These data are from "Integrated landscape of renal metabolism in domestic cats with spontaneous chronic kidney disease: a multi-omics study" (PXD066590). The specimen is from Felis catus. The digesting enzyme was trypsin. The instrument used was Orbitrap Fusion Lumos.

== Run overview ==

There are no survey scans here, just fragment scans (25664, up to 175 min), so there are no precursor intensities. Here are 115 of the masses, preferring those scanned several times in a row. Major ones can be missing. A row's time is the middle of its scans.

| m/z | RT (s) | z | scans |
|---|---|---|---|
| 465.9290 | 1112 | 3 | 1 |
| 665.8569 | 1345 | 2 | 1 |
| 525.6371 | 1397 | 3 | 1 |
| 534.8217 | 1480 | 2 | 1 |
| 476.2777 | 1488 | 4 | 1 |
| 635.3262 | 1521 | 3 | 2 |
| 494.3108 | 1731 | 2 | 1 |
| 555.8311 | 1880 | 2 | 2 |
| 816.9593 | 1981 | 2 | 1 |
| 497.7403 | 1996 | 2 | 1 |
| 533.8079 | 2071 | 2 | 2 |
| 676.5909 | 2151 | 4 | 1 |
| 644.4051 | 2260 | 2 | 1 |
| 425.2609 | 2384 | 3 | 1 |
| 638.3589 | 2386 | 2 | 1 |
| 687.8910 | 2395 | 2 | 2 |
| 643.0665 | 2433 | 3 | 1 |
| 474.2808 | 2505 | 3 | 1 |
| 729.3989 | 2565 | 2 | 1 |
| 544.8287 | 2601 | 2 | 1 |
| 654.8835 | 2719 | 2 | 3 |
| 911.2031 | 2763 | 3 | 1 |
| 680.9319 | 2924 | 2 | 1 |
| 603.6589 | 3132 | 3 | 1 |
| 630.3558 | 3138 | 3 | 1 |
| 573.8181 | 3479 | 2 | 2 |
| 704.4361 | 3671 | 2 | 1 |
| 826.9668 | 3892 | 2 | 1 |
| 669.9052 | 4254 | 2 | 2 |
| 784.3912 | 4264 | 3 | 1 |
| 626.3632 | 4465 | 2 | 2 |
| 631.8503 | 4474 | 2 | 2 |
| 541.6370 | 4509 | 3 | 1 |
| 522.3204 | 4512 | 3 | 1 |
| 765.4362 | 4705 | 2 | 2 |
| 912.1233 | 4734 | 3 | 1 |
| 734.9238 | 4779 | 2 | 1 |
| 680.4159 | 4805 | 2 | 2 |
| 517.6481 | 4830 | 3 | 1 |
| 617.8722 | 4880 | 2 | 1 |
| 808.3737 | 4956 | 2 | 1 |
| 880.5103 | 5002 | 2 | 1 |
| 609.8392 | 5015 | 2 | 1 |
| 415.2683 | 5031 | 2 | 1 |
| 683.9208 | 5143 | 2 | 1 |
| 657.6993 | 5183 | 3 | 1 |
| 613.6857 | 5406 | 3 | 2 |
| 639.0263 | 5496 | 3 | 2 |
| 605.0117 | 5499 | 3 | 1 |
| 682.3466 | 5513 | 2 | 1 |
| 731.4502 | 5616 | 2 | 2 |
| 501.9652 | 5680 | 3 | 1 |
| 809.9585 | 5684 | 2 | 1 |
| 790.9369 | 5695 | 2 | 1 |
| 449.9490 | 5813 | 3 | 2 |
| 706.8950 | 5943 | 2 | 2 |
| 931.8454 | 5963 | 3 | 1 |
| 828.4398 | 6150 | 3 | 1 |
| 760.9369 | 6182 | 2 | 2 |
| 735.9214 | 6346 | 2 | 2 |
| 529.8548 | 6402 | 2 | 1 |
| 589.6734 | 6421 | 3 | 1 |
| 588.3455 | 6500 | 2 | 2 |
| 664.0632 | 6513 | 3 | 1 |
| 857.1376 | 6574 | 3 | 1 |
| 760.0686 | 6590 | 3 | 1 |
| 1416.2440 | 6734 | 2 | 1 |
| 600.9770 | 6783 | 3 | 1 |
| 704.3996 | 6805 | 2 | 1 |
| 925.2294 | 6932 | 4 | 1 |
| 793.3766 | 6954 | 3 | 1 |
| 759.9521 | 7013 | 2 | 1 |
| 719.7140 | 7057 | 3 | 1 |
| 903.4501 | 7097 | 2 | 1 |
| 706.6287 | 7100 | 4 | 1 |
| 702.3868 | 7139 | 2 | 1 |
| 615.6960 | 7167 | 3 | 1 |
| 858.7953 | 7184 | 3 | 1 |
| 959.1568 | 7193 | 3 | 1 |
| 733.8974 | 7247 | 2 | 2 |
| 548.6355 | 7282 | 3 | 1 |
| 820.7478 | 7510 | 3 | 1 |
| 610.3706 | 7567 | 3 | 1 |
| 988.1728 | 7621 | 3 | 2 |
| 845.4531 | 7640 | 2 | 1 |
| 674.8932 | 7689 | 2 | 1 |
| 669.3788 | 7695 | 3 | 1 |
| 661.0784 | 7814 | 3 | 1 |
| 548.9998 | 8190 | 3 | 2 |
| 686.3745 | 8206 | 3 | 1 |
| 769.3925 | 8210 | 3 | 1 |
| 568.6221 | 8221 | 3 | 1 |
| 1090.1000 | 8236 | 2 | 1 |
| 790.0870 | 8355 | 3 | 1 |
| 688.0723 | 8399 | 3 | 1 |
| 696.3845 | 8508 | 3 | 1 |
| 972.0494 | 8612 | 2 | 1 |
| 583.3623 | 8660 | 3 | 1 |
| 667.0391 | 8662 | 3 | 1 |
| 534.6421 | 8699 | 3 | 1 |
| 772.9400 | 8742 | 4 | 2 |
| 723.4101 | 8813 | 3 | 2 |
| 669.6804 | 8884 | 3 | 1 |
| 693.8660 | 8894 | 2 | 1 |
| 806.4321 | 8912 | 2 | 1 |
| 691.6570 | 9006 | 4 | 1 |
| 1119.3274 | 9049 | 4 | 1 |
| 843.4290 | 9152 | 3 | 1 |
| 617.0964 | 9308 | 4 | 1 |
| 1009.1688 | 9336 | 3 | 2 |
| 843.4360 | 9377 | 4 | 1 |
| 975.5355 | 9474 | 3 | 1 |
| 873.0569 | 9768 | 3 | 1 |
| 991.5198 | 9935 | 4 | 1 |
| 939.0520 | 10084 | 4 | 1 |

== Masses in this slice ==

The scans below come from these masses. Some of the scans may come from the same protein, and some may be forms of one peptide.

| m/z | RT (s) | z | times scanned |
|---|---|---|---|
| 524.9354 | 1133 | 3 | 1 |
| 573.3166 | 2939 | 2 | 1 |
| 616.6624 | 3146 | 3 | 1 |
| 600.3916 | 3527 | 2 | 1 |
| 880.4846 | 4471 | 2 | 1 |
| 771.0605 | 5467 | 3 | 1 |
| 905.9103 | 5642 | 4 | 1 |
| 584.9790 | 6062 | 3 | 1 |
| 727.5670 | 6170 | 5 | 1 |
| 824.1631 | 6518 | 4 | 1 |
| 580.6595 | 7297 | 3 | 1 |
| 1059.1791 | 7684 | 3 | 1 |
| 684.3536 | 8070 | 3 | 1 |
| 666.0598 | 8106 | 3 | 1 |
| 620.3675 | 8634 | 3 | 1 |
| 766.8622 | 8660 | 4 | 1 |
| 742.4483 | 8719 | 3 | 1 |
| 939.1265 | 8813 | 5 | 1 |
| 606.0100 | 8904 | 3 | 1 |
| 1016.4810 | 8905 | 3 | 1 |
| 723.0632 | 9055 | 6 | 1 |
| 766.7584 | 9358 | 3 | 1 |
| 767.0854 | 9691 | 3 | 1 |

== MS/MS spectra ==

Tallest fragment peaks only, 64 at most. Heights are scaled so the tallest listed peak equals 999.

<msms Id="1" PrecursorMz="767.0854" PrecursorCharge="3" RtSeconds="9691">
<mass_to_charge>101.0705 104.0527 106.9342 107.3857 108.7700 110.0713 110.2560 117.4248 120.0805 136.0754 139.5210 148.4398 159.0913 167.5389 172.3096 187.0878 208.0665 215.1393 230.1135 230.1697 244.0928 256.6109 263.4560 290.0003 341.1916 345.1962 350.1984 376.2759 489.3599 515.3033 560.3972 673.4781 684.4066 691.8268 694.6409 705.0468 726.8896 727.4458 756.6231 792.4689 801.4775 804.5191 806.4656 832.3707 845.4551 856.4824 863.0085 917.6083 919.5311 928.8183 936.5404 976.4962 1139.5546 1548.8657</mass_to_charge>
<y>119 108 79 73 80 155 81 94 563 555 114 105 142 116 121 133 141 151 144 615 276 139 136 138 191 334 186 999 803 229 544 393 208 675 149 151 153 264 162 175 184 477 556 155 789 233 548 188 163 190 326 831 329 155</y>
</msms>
Annotation: 376.28 (y1) | 489.36 (y2) | 560.40 (y3) | 673.48 (y4) | 804.52 (y5) | 917.61 (y6) | 345.20 (b1) | 515.30 (b3) | 845.46 (b6) | 976.50 (b7) | 1139.55 (b8) | 230.11 (internal TQ) | 244.09 (internal NE) | 101.07 (imm. Q) | 104.05 (imm. M) | 136.08 (imm. Y) | 230.17 (cleaved tag)
ID: (+229.16)-N(+0.98)AVTTQMYNEIMLALK(+229.16)
Confidence in the match: almost certain, 99%

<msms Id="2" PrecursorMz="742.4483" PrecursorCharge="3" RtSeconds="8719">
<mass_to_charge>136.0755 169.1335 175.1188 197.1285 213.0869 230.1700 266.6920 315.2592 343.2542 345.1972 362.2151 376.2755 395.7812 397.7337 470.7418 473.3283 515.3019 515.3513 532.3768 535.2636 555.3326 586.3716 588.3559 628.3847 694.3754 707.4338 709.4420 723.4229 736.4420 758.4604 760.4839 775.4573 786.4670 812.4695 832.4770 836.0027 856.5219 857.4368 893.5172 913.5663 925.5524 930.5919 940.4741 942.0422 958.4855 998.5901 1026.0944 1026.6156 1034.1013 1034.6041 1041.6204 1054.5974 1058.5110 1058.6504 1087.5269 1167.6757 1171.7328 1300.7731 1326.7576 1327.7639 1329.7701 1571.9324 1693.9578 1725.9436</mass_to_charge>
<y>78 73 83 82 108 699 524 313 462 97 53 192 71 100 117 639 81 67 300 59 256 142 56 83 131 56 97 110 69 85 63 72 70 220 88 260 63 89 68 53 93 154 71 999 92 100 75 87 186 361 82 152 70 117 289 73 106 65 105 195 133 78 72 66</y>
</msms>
Annotation: 175.12 (y1) | 532.38 (y2) | 266.69 (y2++) | 760.48 (y4) | 930.59 (y6) | 1058.65 (y7) | 1171.73 (y8) | 586.37 (y8++) | 1300.77 (y9) | 707.43 (y10++) | 1571.93 (y12) | 786.47 (y12++) | 836.00 (y13++) | 893.52 (y14++) | 942.04 (y15++) | 343.25 (b1) | 555.33 (b3) | 812.47 (b6) | 925.55 (b7) | 1054.60 (b8) | 1167.68 (b9) | 1693.96 (b14) | 515.35 (y2-NH3) | 913.57 (y6-NH3) | 1041.62 (y7-NH3) | 723.42 (b5-H2O) | 315.26 (a1) | 736.44 (p-H2O+++) | 213.09 (internal PD) | 230.17 (cleaved tag)
ID: (+229.16)-LPDVSALELQGLIDK(+229.16)R
Confidence in the match: almost certain, 99%

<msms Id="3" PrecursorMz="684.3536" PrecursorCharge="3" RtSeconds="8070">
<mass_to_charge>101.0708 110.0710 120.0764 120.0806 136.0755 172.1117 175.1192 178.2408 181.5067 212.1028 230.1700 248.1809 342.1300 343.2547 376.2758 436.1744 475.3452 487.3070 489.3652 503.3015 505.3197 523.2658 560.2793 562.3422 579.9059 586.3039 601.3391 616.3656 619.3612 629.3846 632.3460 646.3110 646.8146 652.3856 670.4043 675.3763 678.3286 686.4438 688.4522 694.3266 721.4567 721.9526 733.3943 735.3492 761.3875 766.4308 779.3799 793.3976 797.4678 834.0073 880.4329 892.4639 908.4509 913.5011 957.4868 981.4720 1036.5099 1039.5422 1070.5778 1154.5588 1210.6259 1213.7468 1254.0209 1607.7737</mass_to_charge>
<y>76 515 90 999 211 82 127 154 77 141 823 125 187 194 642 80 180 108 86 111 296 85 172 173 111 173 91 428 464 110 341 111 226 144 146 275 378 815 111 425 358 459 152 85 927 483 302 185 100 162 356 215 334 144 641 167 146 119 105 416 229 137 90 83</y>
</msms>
Annotation: 175.12 (y1) | 523.27 (y4) | 694.33 (y6) | 793.40 (y7) | 880.43 (y8) | 981.47 (y9) | 343.25 (b1) | 616.37 (b3) | 957.49 (b6) | 1070.58 (b7) | 136.08 (imm. Y) | 230.17 (cleaved tag)
ID: (+229.16)-LWSPEDITSVGNAYNR
Confidence in the match: almost certain, 98%
Further peaks fit a co-eluting peptide: (+229.16)-TTAEEFQTFFNEK(+229.16), 3+, precursor 684.02. Ions: 376.28 (y1) | 503.30 (b3) | 505.32 (y2) | 619.36 (y3) | 632.35 (b4) | 761.39 (b5) | 766.43 (y4) | 913.50 (y5) | 1036.51 (b7)

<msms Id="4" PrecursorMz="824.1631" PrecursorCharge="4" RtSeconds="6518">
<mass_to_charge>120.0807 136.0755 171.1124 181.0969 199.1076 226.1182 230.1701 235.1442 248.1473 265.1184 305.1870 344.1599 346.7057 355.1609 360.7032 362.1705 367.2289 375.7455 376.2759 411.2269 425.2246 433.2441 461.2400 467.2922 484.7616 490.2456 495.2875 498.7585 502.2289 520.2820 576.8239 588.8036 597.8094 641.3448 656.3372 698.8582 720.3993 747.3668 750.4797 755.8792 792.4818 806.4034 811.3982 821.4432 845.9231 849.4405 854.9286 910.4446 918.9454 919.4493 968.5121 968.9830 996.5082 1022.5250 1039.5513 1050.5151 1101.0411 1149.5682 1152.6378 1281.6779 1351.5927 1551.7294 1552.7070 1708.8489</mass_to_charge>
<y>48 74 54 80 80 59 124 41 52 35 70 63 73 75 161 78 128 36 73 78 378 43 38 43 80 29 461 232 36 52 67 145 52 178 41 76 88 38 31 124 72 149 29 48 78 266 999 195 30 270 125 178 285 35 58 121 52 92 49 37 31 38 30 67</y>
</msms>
Annotation: 376.28 (y1) | 750.48 (y4) | 375.75 (y4++) | 1039.55 (y6) | 520.28 (y6++) | 1152.64 (y7) | 576.82 (y7++) | 1281.68 (y8) | 641.34 (y8++) | 698.86 (y9++) | 755.88 (y10++) | 806.40 (y11++) | 1708.85 (y12) | 854.93 (y12++) | 919.45 (y13++) | 968.98 (y14++) | 1050.52 (y15++) | 1101.04 (y16++) | 1149.57 (y17++) | 367.23 (b1) | 495.29 (b2) | 248.15 (b2++) | 720.40 (b4) | 360.70 (b4++) | 849.44 (b5) | 425.22 (b5++) | 996.51 (b6) | 498.76 (b6++) | 597.81 (b8++) | 1022.53 (y6-NH3) | 747.37 (y10-NH3++) | 845.92 (y12-H2O++) | 910.44 (y13-H2O++) | 490.25 (b6-NH3++) | 588.80 (b8-H2O++) | 467.29 (a2) | 821.44 (a5) | 968.51 (a6) | 171.11 (internal PT-CO) | 181.10 (internal PT-H2O) | 199.11 (internal PT) | 226.12 (internal QP) | 265.12 (internal TY) | 344.16 (internal PTY-H2O) | 355.16 (internal PQE) | 362.17 (internal PTY) | 461.24 (internal PTYV) | 502.23 (internal PQEF) | 120.08 (imm. F) | 136.08 (imm. Y) | 230.17 (cleaved tag)
ID: (+229.16)-HQPQEFPTYVEPTNDEIC(+57.02)EAFRK(+229.16)
Confidence in the match: almost certain, 99%

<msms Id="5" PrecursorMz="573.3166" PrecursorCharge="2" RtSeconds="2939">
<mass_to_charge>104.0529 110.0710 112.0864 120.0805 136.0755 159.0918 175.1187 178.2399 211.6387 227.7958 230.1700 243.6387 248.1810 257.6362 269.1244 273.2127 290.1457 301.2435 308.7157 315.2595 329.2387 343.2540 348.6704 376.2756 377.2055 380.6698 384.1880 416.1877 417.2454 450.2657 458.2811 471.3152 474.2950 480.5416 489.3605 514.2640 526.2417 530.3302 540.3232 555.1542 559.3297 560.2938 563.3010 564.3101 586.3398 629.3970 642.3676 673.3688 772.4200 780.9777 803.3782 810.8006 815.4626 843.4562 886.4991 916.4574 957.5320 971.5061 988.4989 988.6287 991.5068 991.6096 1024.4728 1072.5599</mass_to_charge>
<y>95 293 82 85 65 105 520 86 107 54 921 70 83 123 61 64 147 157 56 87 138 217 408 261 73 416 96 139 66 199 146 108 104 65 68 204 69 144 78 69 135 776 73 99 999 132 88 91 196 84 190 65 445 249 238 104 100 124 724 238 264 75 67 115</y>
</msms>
Annotation: 175.12 (y1) | 560.29 (y4) | 803.38 (y6) | 343.25 (b1) | 471.32 (b2) | 586.34 (b3) | 772.42 (b4) | 843.46 (b5) | 971.51 (b6) | 315.26 (a1) | 815.46 (a5) | 564.31 (p-H2O++) | 112.09 (imm. R-NH3) | 159.09 (imm. W) | 230.17 (cleaved tag)
ID: (+229.16)-LQDWAQR
Confidence in the match: highly likely, 95%

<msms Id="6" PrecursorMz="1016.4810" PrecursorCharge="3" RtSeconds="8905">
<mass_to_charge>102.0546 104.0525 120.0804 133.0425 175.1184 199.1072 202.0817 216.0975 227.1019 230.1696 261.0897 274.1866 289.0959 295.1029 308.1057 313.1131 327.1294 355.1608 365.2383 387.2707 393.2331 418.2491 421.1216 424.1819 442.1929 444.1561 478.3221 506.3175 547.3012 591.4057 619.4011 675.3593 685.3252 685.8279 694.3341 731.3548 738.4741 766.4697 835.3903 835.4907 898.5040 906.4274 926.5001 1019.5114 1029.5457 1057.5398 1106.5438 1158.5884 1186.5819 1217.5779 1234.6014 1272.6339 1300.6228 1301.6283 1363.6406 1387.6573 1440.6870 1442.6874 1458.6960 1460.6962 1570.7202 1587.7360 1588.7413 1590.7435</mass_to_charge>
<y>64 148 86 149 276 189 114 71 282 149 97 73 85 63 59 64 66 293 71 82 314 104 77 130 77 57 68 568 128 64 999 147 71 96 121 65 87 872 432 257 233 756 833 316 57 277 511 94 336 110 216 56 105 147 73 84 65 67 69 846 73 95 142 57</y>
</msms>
Annotation: 175.12 (y1) | 274.19 (y2) | 387.27 (y3) | 547.30 (y4) | 675.36 (y5) | 835.39 (y6) | 906.43 (y7) | 1019.51 (y8) | 1106.54 (y9) | 1234.60 (y10) | 1363.64 (y11) | 1460.70 (y12) | 393.23 (b1) | 506.32 (b2) | 619.40 (b3) | 766.47 (b4) | 926.50 (b5) | 1057.54 (b6) | 1186.58 (b7) | 1300.62 (b8) | 1387.66 (b9) | 1458.70 (b10) | 1587.74 (b11) | 1217.58 (y10-NH3) | 1442.69 (y12-H2O) | 1440.69 (b10-H2O) | 1570.72 (b11-NH3) | 365.24 (a1) | 478.32 (a2) | 591.41 (a3) | 738.47 (a4) | 898.50 (a5) | 1029.55 (a6) | 1158.59 (a7) | 1272.63 (a8) | 199.11 (internal EP-CO) | 202.08 (internal NS) | 216.10 (internal QS) | 227.10 (internal EP) | 261.09 (internal ME) | 289.10 (internal C(+57.02)Q) | 308.11 (internal FC(+57.02)) | 355.16 (internal PEQ) | 421.12 (internal C(+57.02)ME) | 442.19 (internal PEQS) | 102.05 (imm. E) | 104.05 (imm. M) | 120.08 (imm. F) | 133.04 (imm. C(cam)) | 230.17 (cleaved tag) | 1301.63 (b8 iso1) | 1588.74 (b11 iso1)
ID: (+229.16)-YLLFC(+57.02)MENSAEPEQSLAC(+57.02)QC(+57.02)LVR
Confidence in the match: almost certain, 99%

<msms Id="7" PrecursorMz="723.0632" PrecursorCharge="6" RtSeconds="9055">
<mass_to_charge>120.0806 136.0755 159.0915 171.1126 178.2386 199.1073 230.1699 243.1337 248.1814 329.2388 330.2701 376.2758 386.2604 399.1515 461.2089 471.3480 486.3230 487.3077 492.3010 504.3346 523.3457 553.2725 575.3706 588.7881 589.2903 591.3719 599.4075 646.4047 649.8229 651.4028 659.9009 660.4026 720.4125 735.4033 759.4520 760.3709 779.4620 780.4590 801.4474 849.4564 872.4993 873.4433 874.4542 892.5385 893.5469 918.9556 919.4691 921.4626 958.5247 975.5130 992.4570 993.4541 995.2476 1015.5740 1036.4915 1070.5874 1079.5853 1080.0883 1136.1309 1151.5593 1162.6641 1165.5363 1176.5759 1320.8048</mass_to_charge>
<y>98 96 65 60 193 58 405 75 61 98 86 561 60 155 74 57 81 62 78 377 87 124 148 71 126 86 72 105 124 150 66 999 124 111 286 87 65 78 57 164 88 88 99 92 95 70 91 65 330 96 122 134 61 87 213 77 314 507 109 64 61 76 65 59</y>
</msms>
Annotation: 376.28 (y1) | 504.33 (y2) | 575.37 (y3) | 735.40 (y4) | 921.46 (y6) | 1036.49 (y7) | 1165.54 (y8) | 975.51 (y12++) | 329.24 (b1) | 492.30 (b2) | 591.37 (b3) | 720.41 (b4) | 849.46 (b5) | 660.40 (b7++) | 759.45 (b9++) | 872.50 (b11++) | 958.52 (b13++) | 1079.59 (b15++) | 1136.13 (b16++) | 486.32 (y2-H2O) | 487.31 (y2-NH3) | 1080.09 (y14-NH3++) | 651.40 (b7-H2O++) | 1070.59 (b15-H2O++) | 171.11 (internal PT-CO) | 199.11 (internal PT) | 243.13 (internal EL) | 399.15 (internal PEGD) | 471.35 (internal LK(+229.16)) | 599.41 (internal LQK(+229.16)) | 801.45 (internal QK(+229.16)WE) | 136.08 (imm. Y) | 159.09 (imm. W) | 230.17 (cleaved tag)
ID: (+229.16)-VYVEELK(+229.16)PTPEGDLEILLQK(+229.16)WEN(+0.98)GEC(+57.02)AQK(+229.16)
Confidence in the match: almost certain, 99%

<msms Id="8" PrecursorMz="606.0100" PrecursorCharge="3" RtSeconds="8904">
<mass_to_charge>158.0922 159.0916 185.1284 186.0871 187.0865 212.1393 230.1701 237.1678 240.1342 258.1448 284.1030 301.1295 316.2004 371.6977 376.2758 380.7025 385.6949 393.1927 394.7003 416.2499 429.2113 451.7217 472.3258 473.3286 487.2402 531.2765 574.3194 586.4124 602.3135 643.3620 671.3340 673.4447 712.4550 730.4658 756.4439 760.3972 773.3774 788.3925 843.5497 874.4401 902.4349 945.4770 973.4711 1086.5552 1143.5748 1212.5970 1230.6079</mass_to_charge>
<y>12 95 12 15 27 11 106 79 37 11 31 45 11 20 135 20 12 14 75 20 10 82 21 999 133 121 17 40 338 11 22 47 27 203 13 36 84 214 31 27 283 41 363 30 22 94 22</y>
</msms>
Annotation: 376.28 (y1) | 473.33 (y2) | 237.17 (y2++) | 586.41 (y3) | 673.44 (y4) | 730.47 (y5) | 843.55 (y6) | 416.25 (b1) | 531.28 (b2) | 602.31 (b3) | 788.39 (b4) | 902.43 (b5) | 973.47 (b6) | 1086.56 (b7) | 1143.57 (b8) | 1230.61 (b9) | 712.46 (y5-H2O) | 1212.60 (b9-H2O) | 574.32 (a3) | 760.40 (a4) | 874.44 (a5) | 945.48 (a6) | 158.09 (internal NA-CO) | 185.13 (internal AL) | 186.09 (internal NA) | 240.13 (internal LGS-H2O) | 258.14 (internal LGS) | 301.13 (internal WN) | 159.09 (imm. W) | 230.17 (cleaved tag)
ID: (+229.16)-WDAWNALGSLPK(+229.16)
Confidence in the match: almost certain, 99%

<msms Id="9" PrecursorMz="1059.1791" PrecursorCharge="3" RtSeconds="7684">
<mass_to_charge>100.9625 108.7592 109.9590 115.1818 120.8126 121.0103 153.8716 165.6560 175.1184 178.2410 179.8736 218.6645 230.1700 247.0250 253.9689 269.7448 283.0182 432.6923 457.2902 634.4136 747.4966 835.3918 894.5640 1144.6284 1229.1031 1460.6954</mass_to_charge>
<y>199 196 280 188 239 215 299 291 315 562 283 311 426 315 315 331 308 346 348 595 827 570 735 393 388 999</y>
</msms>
Relative to scan 6, the neutral mass is about 128.09 Da heavier. The peaks in common include that scan's y1, y6 and y12. Shifted by that mass: that scan's b2 to 634.41 (b3 here), b3 to 747.50 (b4 here), b4 to 894.56 (b5 here).
Annotation: 175.12 (y1) | 835.39 (y6) | 1460.70 (y12) | 634.41 (b3) | 747.50 (b4) | 894.56 (b5) | 230.17 (cleaved tag)
ID: (+229.16)-KYLLFC(+57.02)MENSAEPEQSLAC(+57.02)QC(+57.02)LVR
Confidence in the match: highly likely, 85%
Other candidates: K(+229.16)YLLFC(+57.02)MENSAEPEQSLAC(+57.02)QC(+57.02)LVR - less likely, 5%

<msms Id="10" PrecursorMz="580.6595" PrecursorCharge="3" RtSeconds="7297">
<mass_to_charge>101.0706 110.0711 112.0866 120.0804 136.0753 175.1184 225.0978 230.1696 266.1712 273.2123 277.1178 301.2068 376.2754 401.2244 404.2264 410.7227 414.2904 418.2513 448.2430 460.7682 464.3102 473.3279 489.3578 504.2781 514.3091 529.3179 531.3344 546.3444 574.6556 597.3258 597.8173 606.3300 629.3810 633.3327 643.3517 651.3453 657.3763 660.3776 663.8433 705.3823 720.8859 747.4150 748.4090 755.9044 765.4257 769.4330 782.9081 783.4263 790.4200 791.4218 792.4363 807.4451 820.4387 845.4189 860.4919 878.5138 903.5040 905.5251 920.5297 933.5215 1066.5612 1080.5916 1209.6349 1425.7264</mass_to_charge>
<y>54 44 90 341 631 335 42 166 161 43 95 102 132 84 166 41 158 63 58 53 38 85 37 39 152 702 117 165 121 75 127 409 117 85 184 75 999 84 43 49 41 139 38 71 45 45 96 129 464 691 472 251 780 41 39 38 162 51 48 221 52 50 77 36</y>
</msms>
Annotation: 175.12 (y1) | 418.25 (y3) | 531.33 (y4) | 266.17 (y4++) | 660.38 (y5) | 807.45 (y6) | 404.23 (y6++) | 920.53 (y7) | 460.77 (y7++) | 606.33 (y9++) | 663.84 (y10++) | 301.21 (b1) | 414.29 (b2) | 529.32 (b3) | 657.38 (b4) | 820.44 (b5) | 933.52 (b6) | 1080.59 (b7) | 1209.63 (b8) | 783.43 (b11++) | 401.22 (y3-NH3) | 514.31 (y4-NH3) | 643.35 (y5-NH3) | 790.42 (y6-NH3) | 903.50 (y7-NH3) | 1066.56 (y8-NH3) | 597.33 (y9-H2O++) | 597.82 (y9-NH3++) | 273.21 (a1) | 629.38 (a4) | 905.53 (a6) | 574.66 (p-H2O+++) | 277.12 (internal FE) | 101.07 (imm. Q) | 112.09 (imm. R-NH3) | 120.08 (imm. F) | 136.08 (imm. Y) | 230.17 (cleaved tag)
ID: (+229.16)-AIDQYIFELSRR
Confidence in the match: almost certain, 99%

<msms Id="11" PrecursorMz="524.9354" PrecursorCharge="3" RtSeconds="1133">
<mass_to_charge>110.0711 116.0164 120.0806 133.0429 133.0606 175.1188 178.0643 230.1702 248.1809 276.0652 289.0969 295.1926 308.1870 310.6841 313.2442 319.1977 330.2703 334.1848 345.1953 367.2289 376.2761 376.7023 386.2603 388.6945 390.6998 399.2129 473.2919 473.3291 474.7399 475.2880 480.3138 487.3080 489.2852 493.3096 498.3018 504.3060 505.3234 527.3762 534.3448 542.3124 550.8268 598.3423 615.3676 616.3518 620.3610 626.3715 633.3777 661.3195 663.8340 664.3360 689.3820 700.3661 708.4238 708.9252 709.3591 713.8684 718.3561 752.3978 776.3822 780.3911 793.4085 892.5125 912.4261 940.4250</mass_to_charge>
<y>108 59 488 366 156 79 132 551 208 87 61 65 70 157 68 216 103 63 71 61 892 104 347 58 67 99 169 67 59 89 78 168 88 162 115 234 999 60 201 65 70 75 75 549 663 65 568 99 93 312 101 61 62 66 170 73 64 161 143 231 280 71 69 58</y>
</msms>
Annotation: 376.28 (y1) | 505.32 (y2) | 633.38 (y3) | 793.41 (y4) | 620.36 (b3) | 310.68 (b3++) | 780.39 (b4) | 390.70 (b4++) | 940.43 (b5) | 487.31 (y2-H2O) | 615.37 (y3-H2O) | 616.35 (y3-NH3) | 308.19 (y3-H2O++) | 776.38 (y4-NH3) | 388.69 (y4-NH3++) | 752.40 (a4) | 912.43 (a5) | 276.07 (internal DC(+57.02)) | 289.10 (internal C(+57.02)Q) | 473.29 (internal K(+229.16)D) | 120.08 (imm. F) | 133.04 (imm. C(cam)) | 230.17 (cleaved tag)
ID: FK(+229.16)DC(+57.02)C(+57.02)QEK(+229.16)
Confidence in the match: almost certain, 98%

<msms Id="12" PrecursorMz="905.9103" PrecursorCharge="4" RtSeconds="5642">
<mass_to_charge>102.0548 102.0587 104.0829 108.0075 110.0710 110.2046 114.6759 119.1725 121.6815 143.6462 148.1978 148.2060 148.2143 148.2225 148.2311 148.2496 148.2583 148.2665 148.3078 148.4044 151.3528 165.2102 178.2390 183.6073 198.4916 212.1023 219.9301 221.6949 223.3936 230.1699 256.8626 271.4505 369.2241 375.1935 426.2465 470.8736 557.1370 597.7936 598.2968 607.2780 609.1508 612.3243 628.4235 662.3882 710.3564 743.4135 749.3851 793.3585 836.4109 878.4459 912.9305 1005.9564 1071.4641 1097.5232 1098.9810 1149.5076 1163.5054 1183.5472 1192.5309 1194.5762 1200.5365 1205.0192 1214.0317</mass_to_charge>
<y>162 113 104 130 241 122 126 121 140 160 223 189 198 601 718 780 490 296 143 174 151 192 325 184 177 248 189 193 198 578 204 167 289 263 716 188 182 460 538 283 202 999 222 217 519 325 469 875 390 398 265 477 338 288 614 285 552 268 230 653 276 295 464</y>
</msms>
Annotation: 369.22 (y3) | 426.25 (y4) | 612.32 (y5) | 749.39 (y6) | 375.19 (y6++) | 836.41 (y7) | 1097.52 (y9) | 1194.58 (y10) | 597.79 (y10++) | 710.36 (b4) | 1183.55 (b8) | 1205.02 (b19-NH3++) | 102.05 (imm. E) | 110.07 (imm. H) | 230.17 (cleaved tag) | 598.30 (y10++ iso1)
ID: (+229.16)-YTTDAC(+57.02)ELPEREEGEGEETPNFSHWGPPR isolated at M+1
Confidence in the match: less likely, 30%

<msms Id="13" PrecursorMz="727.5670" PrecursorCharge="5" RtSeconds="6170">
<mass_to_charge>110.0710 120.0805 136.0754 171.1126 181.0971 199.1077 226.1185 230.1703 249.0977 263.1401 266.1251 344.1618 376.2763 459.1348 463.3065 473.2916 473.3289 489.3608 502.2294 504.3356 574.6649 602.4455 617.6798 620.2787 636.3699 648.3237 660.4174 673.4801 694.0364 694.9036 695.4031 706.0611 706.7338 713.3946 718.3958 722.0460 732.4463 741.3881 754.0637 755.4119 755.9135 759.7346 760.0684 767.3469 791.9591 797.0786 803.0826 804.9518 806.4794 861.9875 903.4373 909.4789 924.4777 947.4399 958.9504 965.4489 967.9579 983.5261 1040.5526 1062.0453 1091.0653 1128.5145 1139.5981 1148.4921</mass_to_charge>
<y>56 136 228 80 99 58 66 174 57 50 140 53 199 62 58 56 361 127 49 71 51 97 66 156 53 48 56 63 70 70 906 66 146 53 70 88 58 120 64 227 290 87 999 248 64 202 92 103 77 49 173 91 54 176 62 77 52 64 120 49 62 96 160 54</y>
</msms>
Annotation: 376.28 (y1) | 473.33 (y2) | 660.42 (y7++) | 804.95 (y9++) | 574.66 (y10+++) | 617.68 (y11+++) | 983.53 (y12++) | 1040.55 (y13++) | 694.04 (y13+++) | 1091.07 (y14++) | 1139.60 (y15++) | 760.07 (y15+++) | 803.08 (y16+++) | 266.13 (b2) | 620.28 (b5) | 767.35 (b6) | 965.45 (b8) | 1128.51 (b9) | 249.10 (b2-NH3) | 947.44 (b8-H2O) | 171.11 (internal PT-CO) | 181.10 (internal PT-H2O) | 199.11 (internal PT) | 226.12 (internal QP) | 263.14 (internal YV) | 473.29 (internal K(+229.16)D) | 502.23 (internal PQEF) | 110.07 (imm. H) | 120.08 (imm. F) | 136.08 (imm. Y) | 230.17 (cleaved tag)
ID: HQPQEFPTYVEPTNDEIC(+57.02)EAFRK(+229.16)DPK(+229.16)
Confidence in the match: almost certain, 99%

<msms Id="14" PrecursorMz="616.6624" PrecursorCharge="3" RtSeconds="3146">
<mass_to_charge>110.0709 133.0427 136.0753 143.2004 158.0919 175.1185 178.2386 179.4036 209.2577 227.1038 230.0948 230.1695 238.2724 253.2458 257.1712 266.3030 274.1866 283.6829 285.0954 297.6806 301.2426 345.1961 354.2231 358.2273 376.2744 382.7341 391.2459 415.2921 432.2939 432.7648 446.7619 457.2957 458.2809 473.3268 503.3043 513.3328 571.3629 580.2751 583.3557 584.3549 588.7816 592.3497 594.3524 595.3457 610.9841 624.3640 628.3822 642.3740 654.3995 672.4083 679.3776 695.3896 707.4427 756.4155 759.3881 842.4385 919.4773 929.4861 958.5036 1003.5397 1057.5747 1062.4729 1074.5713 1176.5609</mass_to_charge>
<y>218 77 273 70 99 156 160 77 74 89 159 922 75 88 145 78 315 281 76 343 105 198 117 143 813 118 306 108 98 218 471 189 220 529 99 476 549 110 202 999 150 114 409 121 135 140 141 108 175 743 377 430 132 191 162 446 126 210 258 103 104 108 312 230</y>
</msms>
Annotation: 376.27 (y1) | 513.33 (y2) | 257.17 (y2++) | 642.37 (y3) | 756.42 (y4) | 919.48 (y5) | 1176.56 (y7) | 588.78 (y7++) | 345.20 (b1) | 458.28 (b2) | 571.36 (b3) | 672.41 (b4) | 929.49 (b6) | 624.36 (y3-H2O) | 1062.47 (y6-NH3) | 580.28 (y7-NH3++) | 654.40 (b4-H2O) | 610.98 (p-NH3+++) | 110.07 (imm. H) | 133.04 (imm. C(cam)) | 136.08 (imm. Y) | 230.17 (cleaved tag)
ID: (+229.16)-DLLTPC(+57.02)YNEHK(+229.16)
Confidence in the match: almost certain, 99%

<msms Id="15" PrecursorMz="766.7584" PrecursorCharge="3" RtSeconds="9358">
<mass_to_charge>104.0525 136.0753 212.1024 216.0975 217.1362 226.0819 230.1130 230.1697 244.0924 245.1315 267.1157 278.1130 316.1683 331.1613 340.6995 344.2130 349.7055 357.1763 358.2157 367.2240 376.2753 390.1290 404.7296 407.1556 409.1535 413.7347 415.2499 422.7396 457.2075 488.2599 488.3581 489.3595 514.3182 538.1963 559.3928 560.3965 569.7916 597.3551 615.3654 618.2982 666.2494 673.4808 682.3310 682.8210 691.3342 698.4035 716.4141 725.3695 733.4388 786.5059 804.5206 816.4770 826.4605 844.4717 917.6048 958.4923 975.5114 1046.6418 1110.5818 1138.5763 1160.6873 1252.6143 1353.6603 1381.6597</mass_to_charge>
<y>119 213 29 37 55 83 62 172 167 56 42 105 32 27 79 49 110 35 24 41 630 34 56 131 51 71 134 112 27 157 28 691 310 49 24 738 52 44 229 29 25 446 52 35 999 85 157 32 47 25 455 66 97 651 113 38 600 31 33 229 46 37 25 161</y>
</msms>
Compared with scan 1, this peptide measures about 0.98 Da lighter. Recurring here: that scan's y1, y2, y3, y4, y5 and y6. Shifted by that mass: scan 1's b1 to 344.21, b3 to 514.32, b6 to 844.47, b7 to 975.51, b8 to 1138.58.
Annotation: 376.28 (y1) | 489.36 (y2) | 560.40 (y3) | 673.48 (y4) | 804.52 (y5) | 917.60 (y6) | 1046.64 (y7) | 1160.69 (y8) | 344.21 (b1) | 415.25 (b2) | 514.32 (b3) | 615.37 (b4) | 716.41 (b5) | 844.47 (b6) | 975.51 (b7) | 1138.58 (b8) | 1252.61 (b9) | 1381.66 (b10) | 597.36 (b4-H2O) | 698.40 (b5-H2O) | 826.46 (b6-H2O) | 958.49 (b7-NH3) | 816.48 (a6) | 1110.58 (a8) | 1353.66 (a10) | 212.10 (internal TQ-H2O) | 216.10 (internal NE-CO) | 217.14 (internal IM-CO) | 226.08 (internal NE-H2O) | 230.11 (internal TQ) | 244.09 (internal NE) | 245.13 (internal IM) | 278.11 (internal YN) | 316.17 (internal MLA) | 331.16 (internal TTQ) | 357.18 (internal NEI) | 358.22 (internal IML) | 407.16 (internal YNE) | 409.15 (internal MYN) | 538.20 (internal MYNE) | 104.05 (imm. M) | 136.08 (imm. Y) | 230.17 (cleaved tag)
ID: (+229.16)-NAVTTQMYNEIMLALK(+229.16)
Confidence in the match: almost certain, 99%

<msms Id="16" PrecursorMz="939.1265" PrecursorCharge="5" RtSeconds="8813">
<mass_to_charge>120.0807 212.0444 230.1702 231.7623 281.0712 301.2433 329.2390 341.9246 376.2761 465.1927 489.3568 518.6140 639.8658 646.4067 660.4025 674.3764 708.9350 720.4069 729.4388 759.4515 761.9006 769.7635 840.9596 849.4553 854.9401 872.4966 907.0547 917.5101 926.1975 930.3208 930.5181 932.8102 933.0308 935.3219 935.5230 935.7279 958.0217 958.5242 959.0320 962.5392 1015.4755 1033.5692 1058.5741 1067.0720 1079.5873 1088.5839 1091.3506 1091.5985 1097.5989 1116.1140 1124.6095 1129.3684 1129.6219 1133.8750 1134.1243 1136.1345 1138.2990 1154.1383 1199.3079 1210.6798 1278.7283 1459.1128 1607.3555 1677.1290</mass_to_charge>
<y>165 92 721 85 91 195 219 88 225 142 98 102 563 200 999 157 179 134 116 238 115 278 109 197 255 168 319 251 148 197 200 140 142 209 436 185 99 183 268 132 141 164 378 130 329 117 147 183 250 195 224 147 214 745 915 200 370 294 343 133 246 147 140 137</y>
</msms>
Annotation: 376.28 (y1) | 1278.73 (y7) | 639.87 (y7++) | 761.90 (y9++) | 854.94 (y10++) | 1033.57 (y11++) | 1097.60 (y12++) | 1154.14 (y13++) | 769.76 (y13+++) | 1210.68 (y14++) | 1058.57 (y21+++) | 1124.61 (y23+++) | 329.24 (b1) | 720.41 (b4) | 849.46 (b5) | 962.54 (b6) | 660.40 (b7++) | 708.94 (b8++) | 759.45 (b9++) | 872.50 (b11++) | 958.52 (b13++) | 1079.59 (b15++) | 1136.13 (b16++) | 1138.30 (b23+++) | 1088.58 (y12-H2O++) | 301.24 (a1) | 935.32 (p-H2O^5) | 935.52 (p-NH3^5) | 729.44 (internal EELK(+229.16)) | 230.17 (cleaved tag) | 935.73 (p-NH3^5 iso1) | 959.03 (b13++ iso1)
ID: (+229.16)-VYVEELK(+229.16)PTPEGDLEILLQK(+229.16)WEN(+0.98)GEC(+57.02)AQK(+229.16)K(+229.16) isolated at M+1
Confidence in the match: highly likely, 90%

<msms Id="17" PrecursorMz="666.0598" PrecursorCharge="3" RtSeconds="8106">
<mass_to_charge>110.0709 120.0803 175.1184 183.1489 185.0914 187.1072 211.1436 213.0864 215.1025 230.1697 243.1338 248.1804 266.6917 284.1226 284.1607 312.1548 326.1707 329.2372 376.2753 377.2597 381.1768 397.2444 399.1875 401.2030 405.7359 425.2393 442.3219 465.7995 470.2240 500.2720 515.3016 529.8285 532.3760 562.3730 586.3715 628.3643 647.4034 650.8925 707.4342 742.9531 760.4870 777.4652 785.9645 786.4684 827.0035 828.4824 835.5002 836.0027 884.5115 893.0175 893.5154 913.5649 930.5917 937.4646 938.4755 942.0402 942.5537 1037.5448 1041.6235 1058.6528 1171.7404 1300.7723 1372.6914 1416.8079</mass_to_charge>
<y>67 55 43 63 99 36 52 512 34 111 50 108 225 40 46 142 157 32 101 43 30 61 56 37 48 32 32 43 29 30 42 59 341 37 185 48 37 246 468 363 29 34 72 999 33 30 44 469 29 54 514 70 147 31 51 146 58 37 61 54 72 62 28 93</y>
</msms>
Compared with scan 2, the neutral mass is about 229.17 Da lighter. The peaks in common include scan 2's y8, y8++, y9, y10++, y12++, y13++, y14++ and y15++. Moved by the same mass: that scan's b3 to 326.17.
Annotation: 175.12 (y1) | 532.38 (y2) | 266.69 (y2++) | 647.40 (y3) | 760.49 (y4) | 930.59 (y6) | 465.80 (y6++) | 1058.65 (y7) | 529.83 (y7++) | 1171.74 (y8) | 586.37 (y8++) | 1300.77 (y9) | 650.89 (y9++) | 707.43 (y10++) | 742.95 (y11++) | 786.47 (y12++) | 836.00 (y13++) | 893.52 (y14++) | 942.04 (y15++) | 628.36 (y15+++) | 211.14 (b2) | 326.17 (b3) | 425.24 (b4) | 913.56 (y6-NH3) | 1041.62 (y7-NH3) | 777.47 (y12-H2O++) | 827.00 (y13-H2O++) | 884.51 (y14-H2O++) | 183.15 (a2) | 397.24 (a4) | 185.09 (internal PD-CO) | 187.11 (internal VS) | 213.09 (internal PD) | 215.10 (internal DV) | 243.13 (internal LE) | 312.15 (internal PDV) | 399.19 (internal PDVS) | 401.20 (internal SALE) | 470.22 (internal PDVSA) | 230.17 (cleaved tag)
ID: LPDVSALELQGLIDK(+229.16)R
Confidence in the match: almost certain, 99%

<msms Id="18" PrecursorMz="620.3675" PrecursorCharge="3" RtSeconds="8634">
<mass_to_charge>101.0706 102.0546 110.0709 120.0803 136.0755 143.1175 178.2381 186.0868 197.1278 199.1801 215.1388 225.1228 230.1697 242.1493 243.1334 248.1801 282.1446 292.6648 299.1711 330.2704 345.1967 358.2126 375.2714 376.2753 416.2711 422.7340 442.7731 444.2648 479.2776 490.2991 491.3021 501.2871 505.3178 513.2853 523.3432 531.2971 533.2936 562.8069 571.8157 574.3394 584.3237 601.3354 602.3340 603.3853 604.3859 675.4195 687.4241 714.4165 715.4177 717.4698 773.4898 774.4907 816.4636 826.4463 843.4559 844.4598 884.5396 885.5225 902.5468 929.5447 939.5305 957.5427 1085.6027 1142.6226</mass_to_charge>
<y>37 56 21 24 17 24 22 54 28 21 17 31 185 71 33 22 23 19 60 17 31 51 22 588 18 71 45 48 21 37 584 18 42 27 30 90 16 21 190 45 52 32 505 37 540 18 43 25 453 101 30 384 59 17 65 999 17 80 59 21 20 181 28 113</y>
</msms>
Annotation: 376.28 (y1) | 491.30 (y2) | 604.39 (y3) | 717.47 (y4) | 774.49 (y5) | 902.55 (y6) | 345.20 (b1) | 444.26 (b2) | 531.30 (b3) | 602.33 (b4) | 715.42 (b5) | 844.46 (b6) | 957.54 (b7) | 1085.60 (b8) | 1142.62 (b9) | 884.54 (y6-H2O) | 885.52 (y6-NH3) | 442.77 (y6-H2O++) | 513.29 (b3-H2O) | 584.32 (b4-H2O) | 826.45 (b6-H2O) | 939.53 (b7-H2O) | 416.27 (a2) | 574.34 (a4) | 687.42 (a5) | 816.46 (a6) | 929.54 (a7) | 186.09 (internal QG) | 215.14 (internal LE-CO) | 225.12 (internal LE-H2O) | 242.15 (internal LQ) | 243.13 (internal LE) | 299.17 (internal LQG) | 101.07 (imm. Q) | 102.05 (imm. E) | 230.17 (cleaved tag)
ID: (+229.16)-DVSALELQGLIDK(+229.16)
Confidence in the match: almost certain, 99%

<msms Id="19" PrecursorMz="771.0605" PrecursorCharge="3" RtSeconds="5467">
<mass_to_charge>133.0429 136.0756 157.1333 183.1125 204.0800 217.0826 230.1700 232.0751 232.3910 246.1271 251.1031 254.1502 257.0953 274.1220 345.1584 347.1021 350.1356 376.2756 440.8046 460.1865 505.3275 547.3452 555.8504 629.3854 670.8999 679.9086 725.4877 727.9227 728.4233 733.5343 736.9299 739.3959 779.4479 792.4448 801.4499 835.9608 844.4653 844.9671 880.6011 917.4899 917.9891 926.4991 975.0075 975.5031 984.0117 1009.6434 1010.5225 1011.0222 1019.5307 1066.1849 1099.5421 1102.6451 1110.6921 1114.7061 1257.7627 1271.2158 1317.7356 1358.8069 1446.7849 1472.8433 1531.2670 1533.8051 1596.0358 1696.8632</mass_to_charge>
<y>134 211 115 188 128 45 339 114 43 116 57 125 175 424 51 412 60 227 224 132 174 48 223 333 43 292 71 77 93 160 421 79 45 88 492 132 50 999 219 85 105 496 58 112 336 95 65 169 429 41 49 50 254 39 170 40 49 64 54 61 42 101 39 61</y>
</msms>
Annotation: 376.28 (y1) | 733.53 (y2) | 880.60 (y3) | 440.80 (y3++) | 1009.64 (y4) | 505.33 (y4++) | 1110.69 (y5) | 555.85 (y5++) | 1257.76 (y6) | 629.39 (y6++) | 1358.81 (y7) | 679.91 (y7++) | 1472.84 (y8) | 736.93 (y8++) | 801.45 (y9++) | 844.97 (y10++) | 926.50 (y11++) | 984.01 (y12++) | 1019.53 (y13++) | 1099.54 (y14++) | 274.12 (b2) | 345.16 (b3) | 460.19 (b4) | 670.90 (y7-H2O++) | 727.92 (y8-H2O++) | 728.42 (y8-NH3++) | 792.44 (y9-H2O++) | 835.96 (y10-H2O++) | 917.49 (y11-H2O++) | 917.99 (y11-NH3++) | 975.01 (y12-H2O++) | 975.50 (y12-NH3++) | 1010.52 (y13-H2O++) | 1011.02 (y13-NH3++) | 246.13 (a2) | 204.08 (internal C(+57.02)A-CO) | 217.08 (internal SE) | 232.08 (internal C(+57.02)A) | 251.10 (internal YS) | 347.10 (internal C(+57.02)AD) | 350.14 (internal ADY) | 133.04 (imm. C(cam)) | 136.08 (imm. Y) | 230.17 (cleaved tag)
ID: LC(+57.02)ADYSENTFTEFK(+229.16)K(+229.16)
Confidence in the match: almost certain, 99%

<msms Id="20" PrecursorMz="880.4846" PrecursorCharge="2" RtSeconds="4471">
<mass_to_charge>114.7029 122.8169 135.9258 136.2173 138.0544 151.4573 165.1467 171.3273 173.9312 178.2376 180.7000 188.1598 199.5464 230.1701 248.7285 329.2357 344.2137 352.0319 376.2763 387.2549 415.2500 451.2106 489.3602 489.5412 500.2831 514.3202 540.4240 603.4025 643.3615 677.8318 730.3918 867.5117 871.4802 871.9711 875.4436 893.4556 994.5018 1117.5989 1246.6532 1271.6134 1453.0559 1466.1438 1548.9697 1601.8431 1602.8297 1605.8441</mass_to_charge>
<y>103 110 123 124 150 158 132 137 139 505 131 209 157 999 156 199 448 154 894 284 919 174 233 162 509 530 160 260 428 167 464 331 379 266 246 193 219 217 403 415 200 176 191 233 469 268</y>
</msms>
Annotation: 376.28 (y1) | 489.36 (y2) | 603.40 (y3) | 867.51 (y5) | 1117.60 (y7) | 1246.65 (y8) | 344.21 (b1) | 415.25 (b2) | 514.32 (b3) | 643.36 (b4) | 730.39 (b5) | 893.46 (b6) | 994.50 (b7) | 1271.61 (b9) | 875.44 (b6-H2O) | 387.25 (a2) | 871.48 (p-H2O++) | 871.97 (p-NH3++) | 230.17 (cleaved tag)
ID: (+229.16)-NAVESYTYNIK(+229.16)
Confidence in the match: almost certain, 99%

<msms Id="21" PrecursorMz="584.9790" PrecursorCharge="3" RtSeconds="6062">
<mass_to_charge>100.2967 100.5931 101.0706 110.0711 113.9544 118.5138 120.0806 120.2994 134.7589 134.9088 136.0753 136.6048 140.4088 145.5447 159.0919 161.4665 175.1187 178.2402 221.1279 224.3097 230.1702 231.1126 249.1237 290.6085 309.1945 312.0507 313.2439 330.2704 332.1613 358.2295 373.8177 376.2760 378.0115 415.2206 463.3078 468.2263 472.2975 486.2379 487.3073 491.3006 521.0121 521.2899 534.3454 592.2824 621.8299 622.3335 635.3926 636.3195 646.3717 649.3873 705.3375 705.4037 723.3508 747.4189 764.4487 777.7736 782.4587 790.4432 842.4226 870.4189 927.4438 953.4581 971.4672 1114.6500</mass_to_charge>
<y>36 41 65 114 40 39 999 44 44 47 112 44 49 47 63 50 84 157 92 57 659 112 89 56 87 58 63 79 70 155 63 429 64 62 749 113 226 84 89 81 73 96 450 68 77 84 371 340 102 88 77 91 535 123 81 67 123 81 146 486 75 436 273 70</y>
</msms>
Annotation: 376.28 (y1) | 463.31 (y2) | 534.35 (y3) | 635.39 (y4) | 782.46 (y5) | 358.23 (b1) | 521.29 (b2) | 636.32 (b3) | 723.35 (b4) | 870.42 (b5) | 971.47 (b6) | 309.19 (y4-H2O++) | 764.45 (y5-H2O) | 705.34 (b4-H2O) | 953.46 (b6-H2O) | 842.42 (a5) | 221.13 (internal FT-CO) | 231.11 (internal FT-H2O) | 249.12 (internal FT) | 101.07 (imm. Q) | 120.08 (imm. F) | 136.08 (imm. Y) | 230.17 (cleaved tag)
ID: (+229.16)-QYDSFTFTASK(+229.16)
Confidence in the match: almost certain, 99%

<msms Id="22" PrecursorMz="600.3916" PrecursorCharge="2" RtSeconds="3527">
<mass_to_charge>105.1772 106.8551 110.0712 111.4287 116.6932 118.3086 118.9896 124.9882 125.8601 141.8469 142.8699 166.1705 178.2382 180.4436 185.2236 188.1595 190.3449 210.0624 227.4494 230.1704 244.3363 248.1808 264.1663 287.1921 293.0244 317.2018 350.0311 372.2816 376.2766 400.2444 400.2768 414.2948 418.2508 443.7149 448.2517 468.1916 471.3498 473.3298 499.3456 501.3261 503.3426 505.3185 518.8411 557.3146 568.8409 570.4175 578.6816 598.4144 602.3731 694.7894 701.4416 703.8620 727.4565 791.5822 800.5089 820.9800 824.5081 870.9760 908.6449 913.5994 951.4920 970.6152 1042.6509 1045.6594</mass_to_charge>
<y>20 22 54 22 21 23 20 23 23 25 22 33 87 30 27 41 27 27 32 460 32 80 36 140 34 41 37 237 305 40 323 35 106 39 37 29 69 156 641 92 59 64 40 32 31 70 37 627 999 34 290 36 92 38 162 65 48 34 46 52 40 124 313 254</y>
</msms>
Annotation: 376.28 (y1) | 505.32 (y2) | 602.37 (y3) | 701.44 (y4) | 800.51 (y5) | 913.60 (y6) | 287.19 (b1) | 400.28 (b2) | 499.35 (b3) | 598.41 (b4) | 824.51 (b6) | 372.28 (a2) | 471.35 (a3) | 570.42 (a4) | 230.17 (cleaved tag)
ID: (+229.16)-GIVVPEK(+229.16)
Confidence in the match: almost certain, 99%

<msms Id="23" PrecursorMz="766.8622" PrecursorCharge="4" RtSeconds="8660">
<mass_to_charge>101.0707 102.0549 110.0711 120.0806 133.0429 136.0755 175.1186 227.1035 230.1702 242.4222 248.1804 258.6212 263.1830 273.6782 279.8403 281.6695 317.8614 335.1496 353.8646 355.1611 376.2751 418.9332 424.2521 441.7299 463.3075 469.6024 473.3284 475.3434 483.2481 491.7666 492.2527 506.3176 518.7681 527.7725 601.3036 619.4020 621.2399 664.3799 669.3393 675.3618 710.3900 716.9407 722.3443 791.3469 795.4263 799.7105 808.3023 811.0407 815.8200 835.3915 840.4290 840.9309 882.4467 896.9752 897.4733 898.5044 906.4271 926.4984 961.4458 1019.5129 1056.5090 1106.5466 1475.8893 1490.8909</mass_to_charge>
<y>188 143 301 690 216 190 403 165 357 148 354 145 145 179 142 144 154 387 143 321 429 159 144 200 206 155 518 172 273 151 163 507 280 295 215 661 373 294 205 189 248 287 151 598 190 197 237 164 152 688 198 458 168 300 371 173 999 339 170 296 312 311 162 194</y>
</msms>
Annotation: 175.12 (y1) | 675.36 (y5) | 835.39 (y6) | 906.43 (y7) | 1019.51 (y8) | 1106.55 (y9) | 506.32 (b2) | 619.40 (b3) | 926.50 (b5) | 722.34 (y12-NH3++) | 898.50 (a5) | 355.16 (internal PEQ) | 101.07 (imm. Q) | 102.05 (imm. E) | 120.08 (imm. F) | 133.04 (imm. C(cam)) | 136.08 (imm. Y) | 230.17 (cleaved tag)
ID: (+229.16)-YLLFC(+57.02)M(+15.99)ENSAEPEQSLAC(+57.02)QC(+57.02)LVR isolated at M+1
Confidence in the match: highly likely, 90%

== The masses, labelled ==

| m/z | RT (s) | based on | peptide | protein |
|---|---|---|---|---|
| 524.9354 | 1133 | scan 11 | FK(+229.16)DC(+57.02)C(+57.02)QEK(+229.16) | Vitamin D-binding protein (A0ABI7XRM3) |
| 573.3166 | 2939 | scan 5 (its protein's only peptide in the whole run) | (+229.16)-LQDWAQR | GAMT (rests on one peptide) |
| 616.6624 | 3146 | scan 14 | (+229.16)-DLLTPC(+57.02)YNEHK(+229.16) | HEXB |
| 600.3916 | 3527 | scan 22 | (+229.16)-GIVVPEK(+229.16) | SARS1 |
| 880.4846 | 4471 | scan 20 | (+229.16)-NAVESYTYNIK(+229.16) | HSPA2 |
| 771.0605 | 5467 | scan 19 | LC(+57.02)ADYSENTFTEFK(+229.16)K(+229.16) | Vitamin D-binding protein (A0ABI7XRM3) |
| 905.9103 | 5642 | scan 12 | (+229.16)-YTTDAC(+57.02)ELPEREEGEGEETPNFSHWGPPR isolated at M+1 (only a guess) | PATJ, if the peptide is right |
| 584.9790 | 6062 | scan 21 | (+229.16)-QYDSFTFTASK(+229.16) | TMED7 |
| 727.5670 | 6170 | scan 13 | HQPQEFPTYVEPTNDEIC(+57.02)EAFRK(+229.16)DPK(+229.16) | Vitamin D-binding protein (A0ABI7XRM3) |
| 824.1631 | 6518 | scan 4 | (+229.16)-HQPQEFPTYVEPTNDEIC(+57.02)EAFRK(+229.16) | Vitamin D-binding protein (A0ABI7XRM3) |
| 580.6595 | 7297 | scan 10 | (+229.16)-AIDQYIFELSRR | Vitamin D-binding protein (A0ABI7XRM3) |
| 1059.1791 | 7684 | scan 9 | (+229.16)-KYLLFC(+57.02)MENSAEPEQSLAC(+57.02)QC(+57.02)LVR (site uncertain) | LGB of Bos taurus, a contaminant |
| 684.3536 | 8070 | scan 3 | (+229.16)-LWSPEDITSVGNAYNR | HEXB |
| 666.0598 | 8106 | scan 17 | LPDVSALELQGLIDK(+229.16)R | Vitamin D-binding protein (A0ABI7XRM3) |
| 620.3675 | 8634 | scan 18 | (+229.16)-DVSALELQGLIDK(+229.16) | Vitamin D-binding protein (A0ABI7XRM3) |
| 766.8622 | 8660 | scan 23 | (+229.16)-YLLFC(+57.02)M(+15.99)ENSAEPEQSLAC(+57.02)QC(+57.02)LVR isolated at M+1 | LGB of Bos taurus, a contaminant |
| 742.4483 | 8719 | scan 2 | (+229.16)-LPDVSALELQGLIDK(+229.16)R | Vitamin D-binding protein (A0ABI7XRM3) |
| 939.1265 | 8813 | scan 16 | (+229.16)-VYVEELK(+229.16)PTPEGDLEILLQK(+229.16)WEN(+0.98)GEC(+57.02)AQK(+229.16)K(+229.16) isolated at M+1 | LGB of Bos taurus, a contaminant |
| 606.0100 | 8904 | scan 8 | (+229.16)-WDAWNALGSLPK(+229.16) | ECI2 |
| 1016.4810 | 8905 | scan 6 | (+229.16)-YLLFC(+57.02)MENSAEPEQSLAC(+57.02)QC(+57.02)LVR | LGB of Bos taurus, a contaminant |
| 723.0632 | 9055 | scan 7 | (+229.16)-VYVEELK(+229.16)PTPEGDLEILLQK(+229.16)WEN(+0.98)GEC(+57.02)AQK(+229.16) | LGB of Bos taurus, a contaminant |
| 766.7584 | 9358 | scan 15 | (+229.16)-NAVTTQMYNEIMLALK(+229.16) | ECI2 |
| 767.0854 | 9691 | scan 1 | (+229.16)-N(+0.98)AVTTQMYNEIMLALK(+229.16) | ECI2 |

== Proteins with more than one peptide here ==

- Scans 1, 8 and 15: 2 peptides of Enoyl-CoA delta isomerase 2 (ECI2, A0ABI8A1W1). These scans cover residues 88-99 and 157-172 of its 389 residues.
- Scans 2, 4, 10, 11, 13, 17, 18 and 19: 7 peptides of Vitamin D-binding protein (GC, A0ABI7XRM3). These scans cover residues 128-153, 296-303, 342-353, 406-420 and 430-445 of its 474 residues.
- Scans 3 and 14: 2 peptides of Beta-hexosaminidase subunit beta (HEXB, P49614). These scans cover residues 278-288 and 487-502 of its 531 residues.
- Scans 6, 7, 9, 16 and 23: 4 peptides of Beta-lactoglobulin (LGB, P02754, Bos taurus), a common contaminant. These scans cover residues 57-86 and 117-140 of its 178 residues.